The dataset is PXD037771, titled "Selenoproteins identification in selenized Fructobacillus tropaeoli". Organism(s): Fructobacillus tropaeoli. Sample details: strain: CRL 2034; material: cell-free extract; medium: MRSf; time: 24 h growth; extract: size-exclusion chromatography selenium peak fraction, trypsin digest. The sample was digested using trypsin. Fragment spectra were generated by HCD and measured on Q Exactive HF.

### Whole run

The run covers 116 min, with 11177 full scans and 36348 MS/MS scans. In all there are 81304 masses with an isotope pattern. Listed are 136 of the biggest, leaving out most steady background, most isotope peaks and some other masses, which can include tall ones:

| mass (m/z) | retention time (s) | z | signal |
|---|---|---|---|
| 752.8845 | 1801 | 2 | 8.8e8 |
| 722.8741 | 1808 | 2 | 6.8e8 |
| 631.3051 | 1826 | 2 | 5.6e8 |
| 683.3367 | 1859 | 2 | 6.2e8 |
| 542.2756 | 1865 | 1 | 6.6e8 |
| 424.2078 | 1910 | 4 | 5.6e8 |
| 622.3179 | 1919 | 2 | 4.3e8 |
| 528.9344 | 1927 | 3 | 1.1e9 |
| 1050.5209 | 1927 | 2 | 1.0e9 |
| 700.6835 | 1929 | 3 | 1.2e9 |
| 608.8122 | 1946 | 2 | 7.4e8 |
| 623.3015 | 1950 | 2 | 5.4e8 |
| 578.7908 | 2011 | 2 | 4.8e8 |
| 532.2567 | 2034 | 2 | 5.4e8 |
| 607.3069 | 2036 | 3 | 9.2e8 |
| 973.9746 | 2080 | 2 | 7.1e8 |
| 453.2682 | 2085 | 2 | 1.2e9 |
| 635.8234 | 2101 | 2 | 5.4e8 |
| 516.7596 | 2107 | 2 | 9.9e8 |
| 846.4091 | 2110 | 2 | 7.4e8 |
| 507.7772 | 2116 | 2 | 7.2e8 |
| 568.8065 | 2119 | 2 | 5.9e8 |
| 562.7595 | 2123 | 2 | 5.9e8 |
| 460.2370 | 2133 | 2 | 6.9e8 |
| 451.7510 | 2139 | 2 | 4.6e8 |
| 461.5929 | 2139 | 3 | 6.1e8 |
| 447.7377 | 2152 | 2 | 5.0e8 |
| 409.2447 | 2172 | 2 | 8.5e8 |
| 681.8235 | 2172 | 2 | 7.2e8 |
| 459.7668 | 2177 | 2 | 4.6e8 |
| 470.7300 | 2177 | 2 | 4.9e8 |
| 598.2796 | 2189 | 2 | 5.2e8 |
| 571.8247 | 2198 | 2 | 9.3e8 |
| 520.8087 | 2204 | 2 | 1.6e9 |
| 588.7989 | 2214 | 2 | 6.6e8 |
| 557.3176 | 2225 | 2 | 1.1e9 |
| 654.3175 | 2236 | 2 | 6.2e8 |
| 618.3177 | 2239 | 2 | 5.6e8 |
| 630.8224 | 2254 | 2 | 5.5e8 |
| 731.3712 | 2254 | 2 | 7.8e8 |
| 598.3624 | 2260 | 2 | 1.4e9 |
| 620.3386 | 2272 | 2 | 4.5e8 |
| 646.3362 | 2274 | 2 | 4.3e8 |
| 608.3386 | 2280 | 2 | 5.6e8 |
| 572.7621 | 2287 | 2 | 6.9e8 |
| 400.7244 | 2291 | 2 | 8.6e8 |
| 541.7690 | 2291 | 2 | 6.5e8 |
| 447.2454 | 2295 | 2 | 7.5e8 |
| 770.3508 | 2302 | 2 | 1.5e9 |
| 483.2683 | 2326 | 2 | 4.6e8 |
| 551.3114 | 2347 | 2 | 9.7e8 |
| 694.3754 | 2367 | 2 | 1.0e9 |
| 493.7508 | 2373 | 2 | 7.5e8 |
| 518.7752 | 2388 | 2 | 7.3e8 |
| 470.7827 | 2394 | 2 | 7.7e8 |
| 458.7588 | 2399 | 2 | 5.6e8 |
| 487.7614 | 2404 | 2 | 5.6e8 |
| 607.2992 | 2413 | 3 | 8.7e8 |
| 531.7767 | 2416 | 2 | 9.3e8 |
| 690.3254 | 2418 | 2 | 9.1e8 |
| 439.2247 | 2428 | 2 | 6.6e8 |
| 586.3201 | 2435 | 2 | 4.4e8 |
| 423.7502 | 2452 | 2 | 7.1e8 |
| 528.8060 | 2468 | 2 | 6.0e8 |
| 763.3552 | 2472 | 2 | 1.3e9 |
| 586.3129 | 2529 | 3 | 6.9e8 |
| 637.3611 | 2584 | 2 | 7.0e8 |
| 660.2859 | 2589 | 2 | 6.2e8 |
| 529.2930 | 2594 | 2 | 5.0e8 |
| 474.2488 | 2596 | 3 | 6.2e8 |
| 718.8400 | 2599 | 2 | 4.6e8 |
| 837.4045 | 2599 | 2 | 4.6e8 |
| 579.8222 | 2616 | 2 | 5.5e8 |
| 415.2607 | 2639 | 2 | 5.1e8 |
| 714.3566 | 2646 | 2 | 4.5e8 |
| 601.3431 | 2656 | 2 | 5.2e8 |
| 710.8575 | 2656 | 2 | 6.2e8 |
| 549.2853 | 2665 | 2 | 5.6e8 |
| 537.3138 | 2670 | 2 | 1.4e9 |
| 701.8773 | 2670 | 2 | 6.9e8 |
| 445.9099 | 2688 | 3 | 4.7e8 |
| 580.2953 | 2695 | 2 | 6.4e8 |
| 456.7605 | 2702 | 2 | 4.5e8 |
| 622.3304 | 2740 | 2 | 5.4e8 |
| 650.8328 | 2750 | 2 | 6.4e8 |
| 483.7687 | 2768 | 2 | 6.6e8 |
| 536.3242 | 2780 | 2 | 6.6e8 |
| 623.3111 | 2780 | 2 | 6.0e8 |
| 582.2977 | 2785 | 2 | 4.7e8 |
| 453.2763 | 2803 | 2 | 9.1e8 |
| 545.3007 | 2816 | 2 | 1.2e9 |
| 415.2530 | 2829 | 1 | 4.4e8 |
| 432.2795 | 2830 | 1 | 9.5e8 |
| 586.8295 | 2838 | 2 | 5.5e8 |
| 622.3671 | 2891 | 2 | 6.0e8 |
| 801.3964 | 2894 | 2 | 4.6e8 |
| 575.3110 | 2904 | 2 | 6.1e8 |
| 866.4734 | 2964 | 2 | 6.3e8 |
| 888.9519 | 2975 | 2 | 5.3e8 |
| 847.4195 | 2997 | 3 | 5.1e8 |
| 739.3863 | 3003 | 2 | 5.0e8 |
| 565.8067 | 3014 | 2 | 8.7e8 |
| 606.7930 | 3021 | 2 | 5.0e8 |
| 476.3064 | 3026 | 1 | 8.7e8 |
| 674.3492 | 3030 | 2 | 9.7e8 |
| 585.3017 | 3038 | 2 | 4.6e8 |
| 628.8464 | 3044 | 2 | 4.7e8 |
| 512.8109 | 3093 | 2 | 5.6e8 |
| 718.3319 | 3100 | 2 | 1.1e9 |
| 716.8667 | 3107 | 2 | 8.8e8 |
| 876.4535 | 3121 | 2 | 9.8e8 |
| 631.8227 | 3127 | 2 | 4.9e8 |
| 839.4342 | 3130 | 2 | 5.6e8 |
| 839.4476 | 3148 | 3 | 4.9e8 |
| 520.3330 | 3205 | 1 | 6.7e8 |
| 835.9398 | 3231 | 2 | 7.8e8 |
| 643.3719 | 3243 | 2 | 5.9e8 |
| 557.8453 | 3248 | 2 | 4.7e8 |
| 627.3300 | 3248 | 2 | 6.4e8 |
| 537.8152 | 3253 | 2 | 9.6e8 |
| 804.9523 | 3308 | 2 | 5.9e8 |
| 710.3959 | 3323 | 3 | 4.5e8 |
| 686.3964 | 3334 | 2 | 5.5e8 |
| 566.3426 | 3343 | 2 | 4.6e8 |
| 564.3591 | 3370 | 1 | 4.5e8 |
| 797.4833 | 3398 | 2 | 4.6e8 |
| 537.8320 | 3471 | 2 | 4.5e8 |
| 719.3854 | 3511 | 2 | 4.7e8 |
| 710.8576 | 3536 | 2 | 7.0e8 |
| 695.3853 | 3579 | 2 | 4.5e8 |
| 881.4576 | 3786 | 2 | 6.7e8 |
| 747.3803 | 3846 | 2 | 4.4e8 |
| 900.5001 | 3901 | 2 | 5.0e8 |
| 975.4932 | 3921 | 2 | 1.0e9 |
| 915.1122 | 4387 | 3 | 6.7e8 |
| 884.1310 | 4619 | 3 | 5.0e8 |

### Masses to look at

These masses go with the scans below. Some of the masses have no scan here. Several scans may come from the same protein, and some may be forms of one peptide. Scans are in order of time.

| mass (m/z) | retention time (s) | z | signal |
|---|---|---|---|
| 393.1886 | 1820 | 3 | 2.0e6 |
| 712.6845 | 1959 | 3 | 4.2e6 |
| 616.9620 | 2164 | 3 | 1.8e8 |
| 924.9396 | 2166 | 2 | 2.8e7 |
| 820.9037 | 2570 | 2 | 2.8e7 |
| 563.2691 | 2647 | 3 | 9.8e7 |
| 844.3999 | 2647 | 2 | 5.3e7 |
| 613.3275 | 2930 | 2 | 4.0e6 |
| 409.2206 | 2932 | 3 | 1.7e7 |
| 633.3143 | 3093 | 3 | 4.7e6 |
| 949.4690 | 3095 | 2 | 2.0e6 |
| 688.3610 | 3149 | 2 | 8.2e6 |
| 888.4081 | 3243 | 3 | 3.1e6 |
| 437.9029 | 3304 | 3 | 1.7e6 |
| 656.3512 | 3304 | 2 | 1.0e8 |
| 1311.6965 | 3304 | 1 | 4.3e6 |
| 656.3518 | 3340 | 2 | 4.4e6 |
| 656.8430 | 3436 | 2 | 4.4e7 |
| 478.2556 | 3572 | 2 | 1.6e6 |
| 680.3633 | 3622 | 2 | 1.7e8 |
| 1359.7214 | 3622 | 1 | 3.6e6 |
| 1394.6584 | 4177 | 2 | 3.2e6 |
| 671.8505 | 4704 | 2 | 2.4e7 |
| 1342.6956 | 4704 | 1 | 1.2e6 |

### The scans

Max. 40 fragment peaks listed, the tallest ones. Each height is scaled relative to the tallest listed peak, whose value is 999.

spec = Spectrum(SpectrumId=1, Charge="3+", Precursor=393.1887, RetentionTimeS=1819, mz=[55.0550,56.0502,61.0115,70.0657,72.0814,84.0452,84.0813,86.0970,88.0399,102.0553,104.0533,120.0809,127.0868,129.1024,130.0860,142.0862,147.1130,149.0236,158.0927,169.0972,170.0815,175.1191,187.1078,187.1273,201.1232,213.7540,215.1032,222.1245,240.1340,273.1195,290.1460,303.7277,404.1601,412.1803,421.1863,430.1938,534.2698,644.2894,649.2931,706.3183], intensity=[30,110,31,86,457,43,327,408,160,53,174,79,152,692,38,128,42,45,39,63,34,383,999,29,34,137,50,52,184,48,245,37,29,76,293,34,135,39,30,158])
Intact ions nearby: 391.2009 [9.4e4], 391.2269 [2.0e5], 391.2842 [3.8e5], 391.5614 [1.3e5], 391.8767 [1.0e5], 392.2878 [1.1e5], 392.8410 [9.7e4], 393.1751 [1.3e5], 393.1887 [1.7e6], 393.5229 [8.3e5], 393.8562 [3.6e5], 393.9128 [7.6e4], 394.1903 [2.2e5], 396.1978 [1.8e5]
Interpretation: DVEKGDLMDR (0.99)
From: ATP-binding subunit ClpA (ClpA) (FTRO_0080070, A0A3F3H4L1)
Marked peaks:
m/z 175.1191: y1
m/z 290.1460: y2
m/z 421.1863: y3
m/z 534.2698: y4
m/z 649.2931: y5
m/z 706.3183: y6
m/z 215.1032: b2
m/z 644.2894: b6
m/z 158.0927: y1-17
m/z 273.1195: y2-17
m/z 404.1601: y3-17
m/z 88.0399: a1
m/z 187.1078: a2
m/z 430.1938: internal EKGD
m/z 72.0814: imm(V)
m/z 84.0452: imm(E-18)
m/z 84.0813: imm(K-17)
m/z 86.0970: imm(L/I)
m/z 102.0553: imm(E)
m/z 104.0533: imm(M)

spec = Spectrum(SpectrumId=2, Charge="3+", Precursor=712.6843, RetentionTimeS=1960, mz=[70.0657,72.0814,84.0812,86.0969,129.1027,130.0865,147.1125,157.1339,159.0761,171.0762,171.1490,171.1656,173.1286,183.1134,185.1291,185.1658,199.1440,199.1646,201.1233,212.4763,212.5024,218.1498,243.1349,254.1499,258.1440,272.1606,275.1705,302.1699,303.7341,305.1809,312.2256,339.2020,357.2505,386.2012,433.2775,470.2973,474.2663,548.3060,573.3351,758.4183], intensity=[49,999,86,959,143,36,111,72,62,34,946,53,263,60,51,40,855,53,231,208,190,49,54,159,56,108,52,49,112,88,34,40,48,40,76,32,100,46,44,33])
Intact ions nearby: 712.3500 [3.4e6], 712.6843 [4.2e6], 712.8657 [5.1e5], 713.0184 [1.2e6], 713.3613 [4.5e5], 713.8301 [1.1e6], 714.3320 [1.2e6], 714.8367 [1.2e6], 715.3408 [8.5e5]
Interpretation: VVISAIEEDDDAKSDDKSAK at M+1 (0.90)
From: ATP-binding subunit ClpA (ClpA) (FTRO_0080070, A0A3F3H4L1)
Marked peaks:
m/z 147.1125: y1
m/z 218.1498: y2
m/z 305.1809: y3
m/z 433.2775: y4
m/z 548.3060: y5
m/z 199.1440: b2
m/z 312.2256: b3
m/z 470.2973: b5
m/z 129.1027: y1-18
m/z 130.0865: y1-17
m/z 201.1233: y2-17
m/z 171.1490: a2
m/z 157.1339: internal AI-28
m/z 159.0761: internal SA
m/z 185.1291: internal AI
m/z 243.1349: internal IE
m/z 254.1499: internal ISA-18
m/z 272.1606: internal ISA
m/z 72.0814: imm(V)
m/z 84.0812: imm(K-17)
m/z 86.0969: imm(L/I)

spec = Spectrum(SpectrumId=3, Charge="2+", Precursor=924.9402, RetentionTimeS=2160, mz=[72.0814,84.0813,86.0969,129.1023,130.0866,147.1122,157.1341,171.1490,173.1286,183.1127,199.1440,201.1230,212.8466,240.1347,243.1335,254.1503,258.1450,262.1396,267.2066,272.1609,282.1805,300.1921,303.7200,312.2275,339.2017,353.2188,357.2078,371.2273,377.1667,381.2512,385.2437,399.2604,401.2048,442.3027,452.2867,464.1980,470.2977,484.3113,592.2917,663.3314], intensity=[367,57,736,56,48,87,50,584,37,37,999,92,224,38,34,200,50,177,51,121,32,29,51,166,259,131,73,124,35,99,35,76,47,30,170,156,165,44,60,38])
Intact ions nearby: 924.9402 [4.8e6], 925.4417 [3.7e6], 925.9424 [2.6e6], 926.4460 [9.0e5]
Interpretation: VVISAIEEDDDAKSDDK (0.99)
From: ATP-binding subunit ClpA (ClpA) (FTRO_0080070, A0A3F3H4L1)
Marked peaks:
m/z 147.1122: y1
m/z 262.1396: y2
m/z 377.1667: y3
m/z 464.1980: y4
m/z 592.2917: y5
m/z 663.3314: y6
m/z 199.1440: b2
m/z 312.2275: b3
m/z 399.2604: b4
m/z 470.2977: b5
m/z 129.1023: y1-18
m/z 130.0866: y1-17
m/z 381.2512: b4-18
m/z 452.2867: b5-18
m/z 171.1490: a2
m/z 442.3027: a5
m/z 173.1286: internal IS-28
m/z 183.1127: internal IS-18
m/z 201.1230: internal IS
m/z 243.1335: internal IE
m/z 254.1503: internal ISA-18
m/z 272.1609: internal ISA
m/z 282.1805: internal VIS-18
m/z 300.1921: internal VIS
m/z 371.2273: internal VISA
m/z 385.2437: internal ISAI
m/z 401.2048: internal SAIE
m/z 72.0814: imm(V)
m/z 84.0813: imm(K-17)
m/z 86.0969: imm(L/I)

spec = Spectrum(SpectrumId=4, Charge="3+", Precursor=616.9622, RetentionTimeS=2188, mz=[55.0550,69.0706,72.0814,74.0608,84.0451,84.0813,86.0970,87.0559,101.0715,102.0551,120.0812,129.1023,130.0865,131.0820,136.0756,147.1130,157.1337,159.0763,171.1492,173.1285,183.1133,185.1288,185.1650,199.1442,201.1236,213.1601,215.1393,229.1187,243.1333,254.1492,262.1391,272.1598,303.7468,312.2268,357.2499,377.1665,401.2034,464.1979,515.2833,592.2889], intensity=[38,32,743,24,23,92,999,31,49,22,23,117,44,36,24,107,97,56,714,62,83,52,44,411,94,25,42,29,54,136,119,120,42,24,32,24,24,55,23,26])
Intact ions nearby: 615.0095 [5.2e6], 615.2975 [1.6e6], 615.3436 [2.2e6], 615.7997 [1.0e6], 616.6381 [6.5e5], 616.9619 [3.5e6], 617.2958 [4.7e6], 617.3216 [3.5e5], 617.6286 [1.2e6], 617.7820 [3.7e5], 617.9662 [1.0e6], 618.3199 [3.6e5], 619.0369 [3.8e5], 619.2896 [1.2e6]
Same neutral mass as scan 3, at another charge and at about the same time. The peaks in common include scan 3's b2, b3, y1, y2, y3, y4 and y5.
Interpretation: VVISAIEEDDDAKSDDK (0.90)
From: ATP-binding subunit ClpA (ClpA) (FTRO_0080070, A0A3F3H4L1)
Marked peaks:
m/z 147.1130: y1
m/z 74.0608: y1(2+)
m/z 262.1391: y2
m/z 377.1665: y3
m/z 464.1979: y4
m/z 592.2889: y5
m/z 199.1442: b2
m/z 312.2268: b3
m/z 129.1023: y1-18
m/z 130.0865: y1-17
m/z 171.1492: a2
m/z 131.0820: internal SA-28
m/z 157.1337: internal AI-28
m/z 159.0763: internal SA
m/z 173.1285: internal IS-28
m/z 183.1133: internal IS-18
m/z 185.1288: internal AI
m/z 185.1650: internal VI-28
m/z 201.1236: internal IS
m/z 213.1601: internal VI
m/z 215.1393: internal IE-28
m/z 243.1333: internal IE
m/z 254.1492: internal ISA-18
m/z 272.1598: internal ISA
m/z 401.2034: internal SAIE
m/z 72.0814: imm(V)
m/z 84.0451: imm(E-18)
m/z 84.0813: imm(K-17)
m/z 86.0970: imm(L/I)
m/z 102.0551: imm(E)

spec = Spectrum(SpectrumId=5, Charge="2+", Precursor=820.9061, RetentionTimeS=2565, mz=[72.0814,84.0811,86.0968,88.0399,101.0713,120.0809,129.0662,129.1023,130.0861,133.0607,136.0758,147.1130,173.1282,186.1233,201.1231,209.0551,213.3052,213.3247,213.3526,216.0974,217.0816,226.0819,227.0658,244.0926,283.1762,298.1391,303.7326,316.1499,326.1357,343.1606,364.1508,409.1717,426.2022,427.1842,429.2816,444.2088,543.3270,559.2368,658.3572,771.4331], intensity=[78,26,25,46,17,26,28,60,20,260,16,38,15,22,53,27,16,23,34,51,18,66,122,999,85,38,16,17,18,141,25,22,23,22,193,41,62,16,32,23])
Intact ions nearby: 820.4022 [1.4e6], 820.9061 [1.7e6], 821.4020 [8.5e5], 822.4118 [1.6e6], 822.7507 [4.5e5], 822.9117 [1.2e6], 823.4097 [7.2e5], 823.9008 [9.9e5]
Interpretation: DQVTDFYLDNPGKK at M+1 (0.99)
From: ATP-binding subunit ClpA (ClpA) (FTRO_0080070, A0A3F3H4L1)
Marked peaks:
m/z 147.1130: y1
m/z 429.2816: y4
m/z 543.3270: y5
m/z 658.3572: y6
m/z 771.4331: y7
m/z 244.0926: b2
m/z 343.1606: b3
m/z 444.2088: b4
m/z 559.2368: b5
m/z 129.1023: y1-18
m/z 130.0861: y1-17
m/z 226.0819: b2-18
m/z 227.0658: b2-17
m/z 326.1357: b3-17
m/z 426.2022: b4-18
m/z 427.1842: b4-17
m/z 88.0399: a1
m/z 216.0974: a2
m/z 173.1282: internal VT-28
m/z 186.1233: internal GK
m/z 201.1231: internal VT
m/z 217.0816: internal TD
m/z 283.1762: internal PGK
m/z 298.1391: internal VTD-18
m/z 316.1499: internal VTD
m/z 364.1508: internal TDF
m/z 72.0814: imm(V)
m/z 84.0811: imm(K-17)
m/z 86.0968: imm(L/I)
m/z 101.0713: imm(Q)
m/z 120.0809: imm(F)
m/z 136.0758: imm(Y)

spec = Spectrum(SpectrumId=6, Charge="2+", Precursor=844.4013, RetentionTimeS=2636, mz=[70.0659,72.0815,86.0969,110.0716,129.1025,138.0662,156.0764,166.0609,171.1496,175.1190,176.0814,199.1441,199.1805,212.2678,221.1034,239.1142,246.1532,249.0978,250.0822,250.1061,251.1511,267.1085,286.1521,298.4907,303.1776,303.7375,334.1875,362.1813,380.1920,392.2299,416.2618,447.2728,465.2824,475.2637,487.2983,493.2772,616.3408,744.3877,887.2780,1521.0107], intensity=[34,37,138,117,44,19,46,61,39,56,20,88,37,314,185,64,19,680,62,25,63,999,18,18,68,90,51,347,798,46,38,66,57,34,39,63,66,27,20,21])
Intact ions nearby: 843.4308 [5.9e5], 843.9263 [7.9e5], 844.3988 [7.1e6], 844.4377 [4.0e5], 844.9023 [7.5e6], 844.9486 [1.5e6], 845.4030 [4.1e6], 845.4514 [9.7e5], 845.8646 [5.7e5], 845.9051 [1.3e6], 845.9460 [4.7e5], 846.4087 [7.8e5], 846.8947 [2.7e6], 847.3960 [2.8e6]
Interpretation: EHLIEDGYDEALGAR (0.99)
From: ATP-binding subunit ClpA (ClpA) (FTRO_0080070, A0A3F3H4L1)
Marked peaks:
m/z 175.1190: y1
m/z 246.1532: y2
m/z 303.1776: y3
m/z 416.2618: y4
m/z 487.2983: y5
m/z 616.3408: y6
m/z 267.1085: b2
m/z 380.1920: b3
m/z 493.2772: b4
m/z 286.1521: y3-17
m/z 249.0978: b2-18
m/z 362.1813: b3-18
m/z 475.2637: b4-18
m/z 239.1142: a2
m/z 465.2824: a4
m/z 251.1511: internal HL
m/z 86.0969: imm(L/I)
m/z 110.0716: imm(H)

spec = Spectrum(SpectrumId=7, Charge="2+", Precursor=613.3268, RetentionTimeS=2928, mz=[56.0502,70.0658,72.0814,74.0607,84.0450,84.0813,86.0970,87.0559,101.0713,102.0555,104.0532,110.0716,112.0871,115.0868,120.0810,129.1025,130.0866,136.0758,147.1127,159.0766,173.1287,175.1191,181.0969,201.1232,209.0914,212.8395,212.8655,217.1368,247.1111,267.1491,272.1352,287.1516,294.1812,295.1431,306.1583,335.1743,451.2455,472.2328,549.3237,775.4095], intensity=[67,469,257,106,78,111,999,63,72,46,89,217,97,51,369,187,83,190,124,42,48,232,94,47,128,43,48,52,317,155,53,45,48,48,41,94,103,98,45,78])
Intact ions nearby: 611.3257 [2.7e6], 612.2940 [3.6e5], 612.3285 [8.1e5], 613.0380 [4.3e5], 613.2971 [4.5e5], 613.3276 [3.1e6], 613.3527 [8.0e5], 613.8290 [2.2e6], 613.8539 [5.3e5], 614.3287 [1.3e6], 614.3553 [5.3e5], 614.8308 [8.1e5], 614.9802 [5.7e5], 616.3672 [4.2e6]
Interpretation: FFRPEFLNR (0.99)
From: ATP-binding subunit ClpA (ClpA) (FTRO_0080070, A0A3F3H4L1)
Marked peaks:
m/z 175.1191: y1
m/z 775.4095: y6
m/z 295.1431: b2
m/z 451.2455: b3
m/z 272.1352: y2-17
m/z 267.1491: a2
m/z 70.0658: imm(P)
m/z 84.0450: imm(E-18)
m/z 86.0970: imm(L/I)
m/z 87.0559: imm(N)
m/z 102.0555: imm(E)
m/z 112.0871: imm(R-17)
m/z 120.0810: imm(F)

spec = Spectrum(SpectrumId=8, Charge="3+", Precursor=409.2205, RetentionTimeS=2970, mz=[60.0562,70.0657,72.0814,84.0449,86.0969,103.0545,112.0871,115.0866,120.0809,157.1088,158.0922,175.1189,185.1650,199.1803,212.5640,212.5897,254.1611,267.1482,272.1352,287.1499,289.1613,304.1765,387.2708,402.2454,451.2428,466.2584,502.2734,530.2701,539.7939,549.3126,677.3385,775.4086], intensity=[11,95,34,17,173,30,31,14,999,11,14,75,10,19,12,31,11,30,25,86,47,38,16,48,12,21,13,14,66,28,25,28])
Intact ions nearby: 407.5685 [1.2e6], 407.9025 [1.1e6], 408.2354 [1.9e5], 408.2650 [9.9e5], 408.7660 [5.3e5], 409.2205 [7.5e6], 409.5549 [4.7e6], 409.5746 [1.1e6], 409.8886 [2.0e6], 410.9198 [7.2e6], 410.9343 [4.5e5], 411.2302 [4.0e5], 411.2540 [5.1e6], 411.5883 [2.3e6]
The same neutral mass as scan 7, in a different charge state. Recurring here: that scan's b3, y1 and y6.
Interpretation: FFRPEFLNR (0.99)
From: ATP-binding subunit ClpA (ClpA) (FTRO_0080070, A0A3F3H4L1)
Marked peaks:
m/z 175.1189: y1
m/z 289.1613: y2
m/z 402.2454: y3
m/z 549.3126: y4
m/z 775.4086: y6
m/z 466.2584: y7(2+)
m/z 539.7939: y8(2+)
m/z 451.2428: b3
m/z 677.3385: b5
m/z 157.1088: y1-18
m/z 158.0922: y1-17
m/z 272.1352: y2-17
m/z 267.1482: a2
m/z 254.1611: internal RP
m/z 304.1765: internal FR
m/z 530.2701: internal FRPE
m/z 70.0657: imm(P)
m/z 84.0449: imm(E-18)
m/z 86.0969: imm(L/I)
m/z 112.0871: imm(R-17)
m/z 120.0809: imm(F)

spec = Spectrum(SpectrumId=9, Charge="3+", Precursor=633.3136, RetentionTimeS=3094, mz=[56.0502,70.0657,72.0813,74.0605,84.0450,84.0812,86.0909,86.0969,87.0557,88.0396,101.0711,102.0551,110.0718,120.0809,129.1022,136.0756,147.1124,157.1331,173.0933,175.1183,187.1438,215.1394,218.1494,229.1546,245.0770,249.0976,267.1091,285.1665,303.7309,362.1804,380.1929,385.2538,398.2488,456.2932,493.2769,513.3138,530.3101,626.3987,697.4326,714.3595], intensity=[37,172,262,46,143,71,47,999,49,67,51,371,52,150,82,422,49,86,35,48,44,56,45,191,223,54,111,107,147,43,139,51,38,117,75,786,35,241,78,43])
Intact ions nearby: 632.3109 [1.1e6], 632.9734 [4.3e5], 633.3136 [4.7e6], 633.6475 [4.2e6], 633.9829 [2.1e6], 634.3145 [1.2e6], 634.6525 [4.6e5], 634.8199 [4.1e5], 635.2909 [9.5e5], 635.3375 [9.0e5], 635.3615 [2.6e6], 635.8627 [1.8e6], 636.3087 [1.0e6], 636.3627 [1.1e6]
Compared with scan 6, this peptide measures about 210.13 Da heavier. The peaks in common include scan 6's b2, b3 and b4. Shifted by that mass: that scan's y1 to 385.2538 (y3 here), y2 to 456.2932 (y4 here), y3 to 513.3138 (y5 here), y4 to 626.3987 (y6 here), y5 to 697.4326 (y7 here).
Interpretation: EHLIEDGYDEALGARPL (0.99)
From: ATP-binding subunit ClpA (ClpA) (FTRO_0080070, A0A3F3H4L1)
Marked peaks:
m/z 229.1546: y2
m/z 385.2538: y3
m/z 456.2932: y4
m/z 513.3138: y5
m/z 626.3987: y6
m/z 697.4326: y7
m/z 267.1091: b2
m/z 380.1929: b3
m/z 493.2769: b4
m/z 249.0976: b2-18
m/z 362.1804: b3-18
m/z 102.0551: a1
m/z 245.0770: internal ED
m/z 285.1665: internal GAR
m/z 398.2488: internal LGAR
m/z 70.0657: imm(P)
m/z 84.0450: imm(E-18)
m/z 86.0969: imm(L/I)
m/z 88.0396: imm(D)
m/z 110.0718: imm(H)
m/z 136.0756: imm(Y)

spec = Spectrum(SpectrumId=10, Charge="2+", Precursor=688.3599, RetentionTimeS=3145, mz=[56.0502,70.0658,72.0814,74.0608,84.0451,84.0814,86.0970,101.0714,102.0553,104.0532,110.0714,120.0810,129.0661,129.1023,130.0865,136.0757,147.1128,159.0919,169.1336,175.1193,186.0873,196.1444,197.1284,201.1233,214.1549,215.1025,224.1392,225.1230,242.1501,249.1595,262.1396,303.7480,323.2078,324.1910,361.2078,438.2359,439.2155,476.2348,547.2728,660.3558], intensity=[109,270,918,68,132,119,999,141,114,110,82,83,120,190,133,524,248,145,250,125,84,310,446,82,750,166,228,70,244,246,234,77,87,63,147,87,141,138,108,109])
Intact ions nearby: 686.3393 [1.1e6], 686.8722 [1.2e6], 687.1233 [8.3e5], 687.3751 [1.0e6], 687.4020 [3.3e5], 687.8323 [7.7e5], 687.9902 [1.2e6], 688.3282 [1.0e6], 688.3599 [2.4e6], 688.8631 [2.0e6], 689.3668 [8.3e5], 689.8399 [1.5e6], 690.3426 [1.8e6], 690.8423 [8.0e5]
Interpretation: QIVDLM(+15.99)LADVDK (0.99)
From: ATP-binding subunit ClpA (ClpA) (FTRO_0080070, A0A3F3H4L1)
Marked peaks:
m/z 147.1128: y1
m/z 262.1396: y2
m/z 361.2078: y3
m/z 476.2348: y4
m/z 547.2728: y5
m/z 660.3558: y6
m/z 242.1501: b2
m/z 129.1023: y1-18
m/z 130.0865: y1-17
m/z 224.1392: b2-18
m/z 225.1230: b2-17
m/z 323.2078: b3-18
m/z 324.1910: b3-17
m/z 438.2359: b4-18
m/z 439.2155: b4-17
m/z 101.0714: a1
m/z 214.1549: a2
m/z 215.1025: internal VD
m/z 72.0814: imm(V)
m/z 84.0451: imm(Q-17)
m/z 84.0814: imm(K-17)
m/z 86.0970: imm(L/I)
m/z 104.0532: imm(M)

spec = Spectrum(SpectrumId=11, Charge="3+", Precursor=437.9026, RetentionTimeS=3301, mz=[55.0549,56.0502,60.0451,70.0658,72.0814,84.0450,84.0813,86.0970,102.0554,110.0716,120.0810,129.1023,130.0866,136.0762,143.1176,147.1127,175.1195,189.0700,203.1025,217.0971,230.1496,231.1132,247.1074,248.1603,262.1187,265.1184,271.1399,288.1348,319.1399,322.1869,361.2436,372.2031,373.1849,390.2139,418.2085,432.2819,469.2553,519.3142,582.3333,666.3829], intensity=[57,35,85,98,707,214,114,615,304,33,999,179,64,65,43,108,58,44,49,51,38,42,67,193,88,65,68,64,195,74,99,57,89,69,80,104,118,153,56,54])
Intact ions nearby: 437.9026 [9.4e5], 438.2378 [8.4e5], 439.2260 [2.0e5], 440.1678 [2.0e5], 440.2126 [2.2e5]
Interpretation: FNGVVEFSALTK (0.99)
From: ATP-binding subunit ClpA (ClpA) (FTRO_0080070, A0A3F3H4L1)
Marked peaks:
m/z 147.1127: y1
m/z 248.1603: y2
m/z 361.2436: y3
m/z 432.2819: y4
m/z 519.3142: y5
m/z 666.3829: y6
m/z 262.1187: b2
m/z 319.1399: b3
m/z 418.2085: b4
m/z 129.1023: y1-18
m/z 130.0866: y1-17
m/z 230.1496: y2-18
m/z 390.2139: a4
m/z 271.1399: internal NGV
m/z 60.0451: imm(S)
m/z 72.0814: imm(V)
m/z 84.0450: imm(E-18)
m/z 84.0813: imm(K-17)
m/z 86.0970: imm(L/I)
m/z 102.0554: imm(E)
m/z 120.0810: imm(F)

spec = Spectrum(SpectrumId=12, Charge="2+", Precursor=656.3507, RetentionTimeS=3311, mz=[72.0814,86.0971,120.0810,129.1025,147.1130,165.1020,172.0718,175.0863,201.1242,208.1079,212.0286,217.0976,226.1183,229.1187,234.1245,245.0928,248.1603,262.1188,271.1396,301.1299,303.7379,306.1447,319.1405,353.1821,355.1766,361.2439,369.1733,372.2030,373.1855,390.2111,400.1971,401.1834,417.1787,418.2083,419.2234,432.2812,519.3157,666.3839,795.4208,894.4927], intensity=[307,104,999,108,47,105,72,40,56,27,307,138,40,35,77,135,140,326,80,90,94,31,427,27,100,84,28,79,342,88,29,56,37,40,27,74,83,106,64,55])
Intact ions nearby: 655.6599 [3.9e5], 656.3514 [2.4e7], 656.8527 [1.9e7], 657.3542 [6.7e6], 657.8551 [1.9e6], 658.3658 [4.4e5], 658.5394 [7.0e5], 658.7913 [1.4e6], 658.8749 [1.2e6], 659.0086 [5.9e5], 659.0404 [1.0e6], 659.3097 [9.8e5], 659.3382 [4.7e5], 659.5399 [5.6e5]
Same neutral mass as scan 11, in a different charge state and at about the same time. Recurring here: that scan's b3, b4, y1, y2, y3, y4, y5 and y6.
Interpretation: FNGVVEFSALTK (0.99)
From: ATP-binding subunit ClpA (ClpA) (FTRO_0080070, A0A3F3H4L1)
Marked peaks:
m/z 147.1130: y1
m/z 248.1603: y2
m/z 361.2439: y3
m/z 432.2812: y4
m/z 519.3157: y5
m/z 666.3839: y6
m/z 795.4208: y7
m/z 894.4927: y8
m/z 262.1188: b2
m/z 319.1405: b3
m/z 418.2083: b4
m/z 129.1025: y1-18
m/z 245.0928: b2-17
m/z 301.1299: b3-18
m/z 400.1971: b4-18
m/z 401.1834: b4-17
m/z 234.1245: a2
m/z 390.2111: a4
m/z 172.0718: internal NG
m/z 201.1242: internal VE-28
m/z 229.1187: internal VE
m/z 271.1396: internal NGV
m/z 306.1447: internal FSA
m/z 72.0814: imm(V)
m/z 86.0971: imm(L/I)
m/z 120.0810: imm(F)

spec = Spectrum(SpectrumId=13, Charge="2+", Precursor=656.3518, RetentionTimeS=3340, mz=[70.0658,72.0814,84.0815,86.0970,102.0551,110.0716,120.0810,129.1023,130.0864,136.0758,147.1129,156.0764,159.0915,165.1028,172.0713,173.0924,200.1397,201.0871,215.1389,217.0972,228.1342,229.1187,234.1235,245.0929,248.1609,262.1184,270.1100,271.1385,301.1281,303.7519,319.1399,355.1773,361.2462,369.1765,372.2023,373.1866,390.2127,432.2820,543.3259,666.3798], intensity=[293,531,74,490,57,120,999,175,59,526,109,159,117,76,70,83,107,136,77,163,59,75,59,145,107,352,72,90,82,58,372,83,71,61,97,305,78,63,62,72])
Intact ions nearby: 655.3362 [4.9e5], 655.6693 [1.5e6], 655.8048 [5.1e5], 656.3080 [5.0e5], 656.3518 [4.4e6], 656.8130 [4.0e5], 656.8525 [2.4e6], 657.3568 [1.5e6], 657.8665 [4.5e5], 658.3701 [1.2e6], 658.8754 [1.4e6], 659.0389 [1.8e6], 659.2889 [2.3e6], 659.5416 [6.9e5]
Same precursor as scan 12 and at about the same time. Recurring here: scan 12's b2, b3, y1, y2, y3, y4 and y6.
Interpretation: FNGVVEFSALTK (0.99)
From: ATP-binding subunit ClpA (ClpA) (FTRO_0080070, A0A3F3H4L1)
Marked peaks:
m/z 147.1129: y1
m/z 248.1609: y2
m/z 361.2462: y3
m/z 432.2820: y4
m/z 666.3798: y6
m/z 262.1184: b2
m/z 319.1399: b3
m/z 129.1023: y1-18
m/z 130.0864: y1-17
m/z 245.0929: b2-17
m/z 301.1281: b3-18
m/z 234.1235: a2
m/z 172.0713: internal NG
m/z 215.1389: internal LT
m/z 229.1187: internal VE
m/z 271.1385: internal NGV
m/z 72.0814: imm(V)
m/z 84.0815: imm(K-17)
m/z 86.0970: imm(L/I)
m/z 102.0551: imm(E)
m/z 120.0810: imm(F)

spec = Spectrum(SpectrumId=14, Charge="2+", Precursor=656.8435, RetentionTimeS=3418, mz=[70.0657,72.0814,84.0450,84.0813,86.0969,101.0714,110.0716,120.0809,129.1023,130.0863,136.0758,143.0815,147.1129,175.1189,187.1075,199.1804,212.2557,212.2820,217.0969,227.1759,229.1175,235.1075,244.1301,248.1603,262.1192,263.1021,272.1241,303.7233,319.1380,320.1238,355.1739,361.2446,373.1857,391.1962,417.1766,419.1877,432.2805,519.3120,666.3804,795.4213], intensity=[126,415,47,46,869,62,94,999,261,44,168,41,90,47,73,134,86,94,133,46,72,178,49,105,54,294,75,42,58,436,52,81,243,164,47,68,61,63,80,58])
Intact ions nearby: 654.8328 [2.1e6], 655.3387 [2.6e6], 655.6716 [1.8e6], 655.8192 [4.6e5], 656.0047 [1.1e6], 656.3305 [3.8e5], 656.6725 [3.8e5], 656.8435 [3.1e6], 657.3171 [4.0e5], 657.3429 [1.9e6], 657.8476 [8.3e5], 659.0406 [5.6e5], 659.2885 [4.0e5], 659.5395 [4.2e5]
Compared with scan 13, the neutral mass is about 0.98 Da heavier. The peaks in common include that scan's y1, y2, y3, y4 and y6. Shifted by that mass: scan 13's b2 to 263.1021, b3 to 320.1238.
Interpretation: FN(+0.98)GVVEFSALTK (0.98)
From: ATP-binding subunit ClpA (ClpA) (FTRO_0080070, A0A3F3H4L1)
Marked peaks:
m/z 147.1129: y1
m/z 248.1603: y2
m/z 361.2446: y3
m/z 432.2805: y4
m/z 519.3120: y5
m/z 666.3804: y6
m/z 795.4213: y7
m/z 263.1021: b2
m/z 320.1238: b3
m/z 419.1877: b4
m/z 129.1023: y1-18
m/z 130.0863: y1-17
m/z 235.1075: a2
m/z 391.1962: a4
m/z 229.1175: internal VE
m/z 272.1241: internal N(+0.98)GV
m/z 72.0814: imm(V)
m/z 84.0450: imm(E-18)
m/z 84.0813: imm(K-17)
m/z 86.0969: imm(L/I)
m/z 120.0809: imm(F)

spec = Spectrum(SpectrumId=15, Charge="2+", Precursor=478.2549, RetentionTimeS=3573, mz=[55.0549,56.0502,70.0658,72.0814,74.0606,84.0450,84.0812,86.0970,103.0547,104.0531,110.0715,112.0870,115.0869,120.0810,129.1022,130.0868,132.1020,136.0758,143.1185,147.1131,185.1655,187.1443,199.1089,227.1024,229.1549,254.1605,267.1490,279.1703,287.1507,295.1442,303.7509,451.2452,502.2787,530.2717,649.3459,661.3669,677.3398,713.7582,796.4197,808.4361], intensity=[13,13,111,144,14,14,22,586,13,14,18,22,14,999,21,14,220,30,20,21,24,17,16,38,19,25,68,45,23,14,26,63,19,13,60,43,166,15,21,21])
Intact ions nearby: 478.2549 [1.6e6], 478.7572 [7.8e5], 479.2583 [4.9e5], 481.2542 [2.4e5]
Against scan 8, this peptide measures about 270.14 Da lighter. The peaks in common include scan 8's b3 and b5. Moved by the same mass: that scan's y3 to 132.1020 (y1 here), y4 to 279.1703 (y2 here).
Interpretation: FFRPEFL (0.95)
From: ATP-binding subunit ClpA (ClpA) (FTRO_0080070, A0A3F3H4L1)
Marked peaks:
m/z 132.1020: y1
m/z 279.1703: y2
m/z 661.3669: y5
m/z 808.4361: y6
m/z 295.1442: b2
m/z 451.2452: b3
m/z 677.3398: b5
m/z 267.1490: a2
m/z 649.3459: a5
m/z 199.1089: internal PE-28
m/z 227.1024: internal PE
m/z 254.1605: internal RP
m/z 530.2717: internal FRPE
m/z 70.0658: imm(P)
m/z 84.0450: imm(E-18)
m/z 86.0970: imm(L/I)
m/z 112.0870: imm(R-17)
m/z 120.0810: imm(F)

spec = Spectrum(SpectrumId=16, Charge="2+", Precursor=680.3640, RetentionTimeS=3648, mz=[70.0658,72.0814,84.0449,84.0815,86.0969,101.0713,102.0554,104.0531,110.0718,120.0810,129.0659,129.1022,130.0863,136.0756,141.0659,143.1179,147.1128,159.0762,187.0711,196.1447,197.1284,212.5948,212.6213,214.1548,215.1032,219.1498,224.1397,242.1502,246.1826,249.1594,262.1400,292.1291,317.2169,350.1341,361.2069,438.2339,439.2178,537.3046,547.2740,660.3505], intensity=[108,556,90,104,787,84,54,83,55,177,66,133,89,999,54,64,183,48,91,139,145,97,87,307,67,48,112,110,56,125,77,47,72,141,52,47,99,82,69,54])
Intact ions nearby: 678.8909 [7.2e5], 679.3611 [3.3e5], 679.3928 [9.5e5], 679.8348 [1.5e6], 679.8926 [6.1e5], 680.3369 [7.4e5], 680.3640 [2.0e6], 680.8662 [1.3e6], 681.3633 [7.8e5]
Against scan 10, the neutral mass is about 15.99 Da lighter. The peaks in common include scan 10's b2, y1, y2, y3, y5 and y6.
Interpretation: QIVDLMLADVDK (0.99)
From: ATP-binding subunit ClpA (ClpA) (FTRO_0080070, A0A3F3H4L1)
Marked peaks:
m/z 147.1128: y1
m/z 262.1400: y2
m/z 361.2069: y3
m/z 547.2740: y5
m/z 660.3505: y6
m/z 242.1502: b2
m/z 129.1022: y1-18
m/z 130.0863: y1-17
m/z 224.1397: b2-18
m/z 438.2339: b4-18
m/z 439.2178: b4-17
m/z 101.0713: a1
m/z 214.1548: a2
m/z 159.0762: internal AD-28
m/z 187.0711: internal AD
m/z 215.1032: internal VD
m/z 72.0814: imm(V)
m/z 84.0449: imm(Q-17)
m/z 84.0815: imm(K-17)
m/z 86.0969: imm(L/I)
m/z 104.0531: imm(M)

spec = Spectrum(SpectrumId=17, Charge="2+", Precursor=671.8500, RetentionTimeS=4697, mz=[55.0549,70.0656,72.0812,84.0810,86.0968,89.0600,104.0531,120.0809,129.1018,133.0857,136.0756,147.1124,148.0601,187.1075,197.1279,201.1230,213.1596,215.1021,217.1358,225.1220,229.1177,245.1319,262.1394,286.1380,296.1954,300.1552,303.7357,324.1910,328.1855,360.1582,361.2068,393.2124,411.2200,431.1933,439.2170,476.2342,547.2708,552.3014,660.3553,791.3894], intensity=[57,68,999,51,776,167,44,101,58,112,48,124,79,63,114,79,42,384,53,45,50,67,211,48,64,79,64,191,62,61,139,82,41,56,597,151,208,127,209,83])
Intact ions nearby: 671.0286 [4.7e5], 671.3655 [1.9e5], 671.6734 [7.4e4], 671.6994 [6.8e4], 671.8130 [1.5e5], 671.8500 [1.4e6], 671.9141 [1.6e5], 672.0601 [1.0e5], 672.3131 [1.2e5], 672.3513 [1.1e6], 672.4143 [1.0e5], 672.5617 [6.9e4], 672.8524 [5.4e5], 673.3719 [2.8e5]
Against scan 16, this peptide measures about 17.03 Da lighter. Shared peaks include that scan's y1, y2, y3, y5 and y6. Shifted by that mass: that scan's b2 to 225.1220.
Interpretation: (-17.03)-QIVDLMLADVDK (0.99)
From: ATP-binding subunit ClpA (ClpA) (FTRO_0080070, A0A3F3H4L1)
Marked peaks:
m/z 147.1124: y1
m/z 262.1394: y2
m/z 361.2068: y3
m/z 476.2342: y4
m/z 547.2708: y5
m/z 660.3553: y6
m/z 791.3894: y7
m/z 225.1220: b2
m/z 324.1910: b3
m/z 439.2170: b4
m/z 552.3014: b5
m/z 129.1018: y1-18
m/z 197.1279: a2
m/z 296.1954: a3
m/z 411.2200: a4
m/z 187.1075: internal VD-28
m/z 201.1230: internal DL-28
m/z 213.1596: internal IV
m/z 215.1021: internal VD
m/z 217.1358: internal LM-28
m/z 229.1177: internal DL
m/z 245.1319: internal LM
m/z 286.1380: internal ADV
m/z 300.1552: internal LAD
m/z 328.1855: internal IVD
m/z 360.1582: internal DLM
m/z 431.1933: internal MLAD
m/z 72.0812: imm(V)
m/z 84.0810: imm(K-17)
m/z 86.0968: imm(L/I)
m/z 104.0531: imm(M)

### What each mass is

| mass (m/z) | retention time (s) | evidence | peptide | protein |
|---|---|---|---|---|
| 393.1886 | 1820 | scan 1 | DVEKGDLMDR | ATP-binding subunit ClpA (ClpA) (A0A3F3H4L1) |
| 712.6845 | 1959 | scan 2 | VVISAIEEDDDAKSDDKSAK at M+1 | ATP-binding subunit ClpA (ClpA) (A0A3F3H4L1) |
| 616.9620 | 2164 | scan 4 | VVISAIEEDDDAKSDDK | ATP-binding subunit ClpA (ClpA) (A0A3F3H4L1) |
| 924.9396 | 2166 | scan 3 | VVISAIEEDDDAKSDDK | ATP-binding subunit ClpA (ClpA) (A0A3F3H4L1) |
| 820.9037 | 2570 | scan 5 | DQVTDFYLDNPGKK at M+1 | ATP-binding subunit ClpA (ClpA) (A0A3F3H4L1) |
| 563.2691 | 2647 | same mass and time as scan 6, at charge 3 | EHLIEDGYDEALGAR | ATP-binding subunit ClpA (ClpA) (A0A3F3H4L1) |
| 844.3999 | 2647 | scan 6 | EHLIEDGYDEALGAR | ATP-binding subunit ClpA (ClpA) (A0A3F3H4L1) |
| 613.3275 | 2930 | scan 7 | FFRPEFLNR | ATP-binding subunit ClpA (ClpA) (A0A3F3H4L1) |
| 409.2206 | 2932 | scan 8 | FFRPEFLNR | ATP-binding subunit ClpA (ClpA) (A0A3F3H4L1) |
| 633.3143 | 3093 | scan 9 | EHLIEDGYDEALGARPL | ATP-binding subunit ClpA (ClpA) (A0A3F3H4L1) |
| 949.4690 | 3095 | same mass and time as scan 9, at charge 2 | EHLIEDGYDEALGARPL | ATP-binding subunit ClpA (ClpA) (A0A3F3H4L1) |
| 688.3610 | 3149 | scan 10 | QIVDLM(+15.99)LADVDK | ATP-binding subunit ClpA (ClpA) (A0A3F3H4L1) |
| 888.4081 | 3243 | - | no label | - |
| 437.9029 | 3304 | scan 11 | FNGVVEFSALTK | ATP-binding subunit ClpA (ClpA) (A0A3F3H4L1) |
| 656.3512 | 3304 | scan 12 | FNGVVEFSALTK | ATP-binding subunit ClpA (ClpA) (A0A3F3H4L1) |
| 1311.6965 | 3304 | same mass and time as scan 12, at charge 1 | FNGVVEFSALTK | ATP-binding subunit ClpA (ClpA) (A0A3F3H4L1) |
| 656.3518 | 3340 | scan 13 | FNGVVEFSALTK | ATP-binding subunit ClpA (ClpA) (A0A3F3H4L1) |
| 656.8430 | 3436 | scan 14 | FN(+0.98)GVVEFSALTK | ATP-binding subunit ClpA (ClpA) (A0A3F3H4L1) |
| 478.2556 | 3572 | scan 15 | FFRPEFL | ATP-binding subunit ClpA (ClpA) (A0A3F3H4L1) |
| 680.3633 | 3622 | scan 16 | QIVDLMLADVDK | ATP-binding subunit ClpA (ClpA) (A0A3F3H4L1) |
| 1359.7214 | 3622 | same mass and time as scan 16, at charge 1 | QIVDLMLADVDK | ATP-binding subunit ClpA (ClpA) (A0A3F3H4L1) |
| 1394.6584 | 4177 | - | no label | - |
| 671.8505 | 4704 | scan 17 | (-17.03)-QIVDLMLADVDK | ATP-binding subunit ClpA (ClpA) (A0A3F3H4L1) |
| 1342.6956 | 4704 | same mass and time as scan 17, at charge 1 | (-17.03)-QIVDLMLADVDK | ATP-binding subunit ClpA (ClpA) (A0A3F3H4L1) |

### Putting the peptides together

- Scans 1, 2, 3, 4, 5, 6, 7, 8, 9, 10, 11, 12, 13, 14, 15, 16 and 17: 10 peptides of ATP-binding subunit ClpA (ClpA) (FTRO_0080070, A0A3F3H4L1). These scans cover residues 585-594, 598-618, 623-634, 651-667, 677-690 and 701-720 of its 720 residues.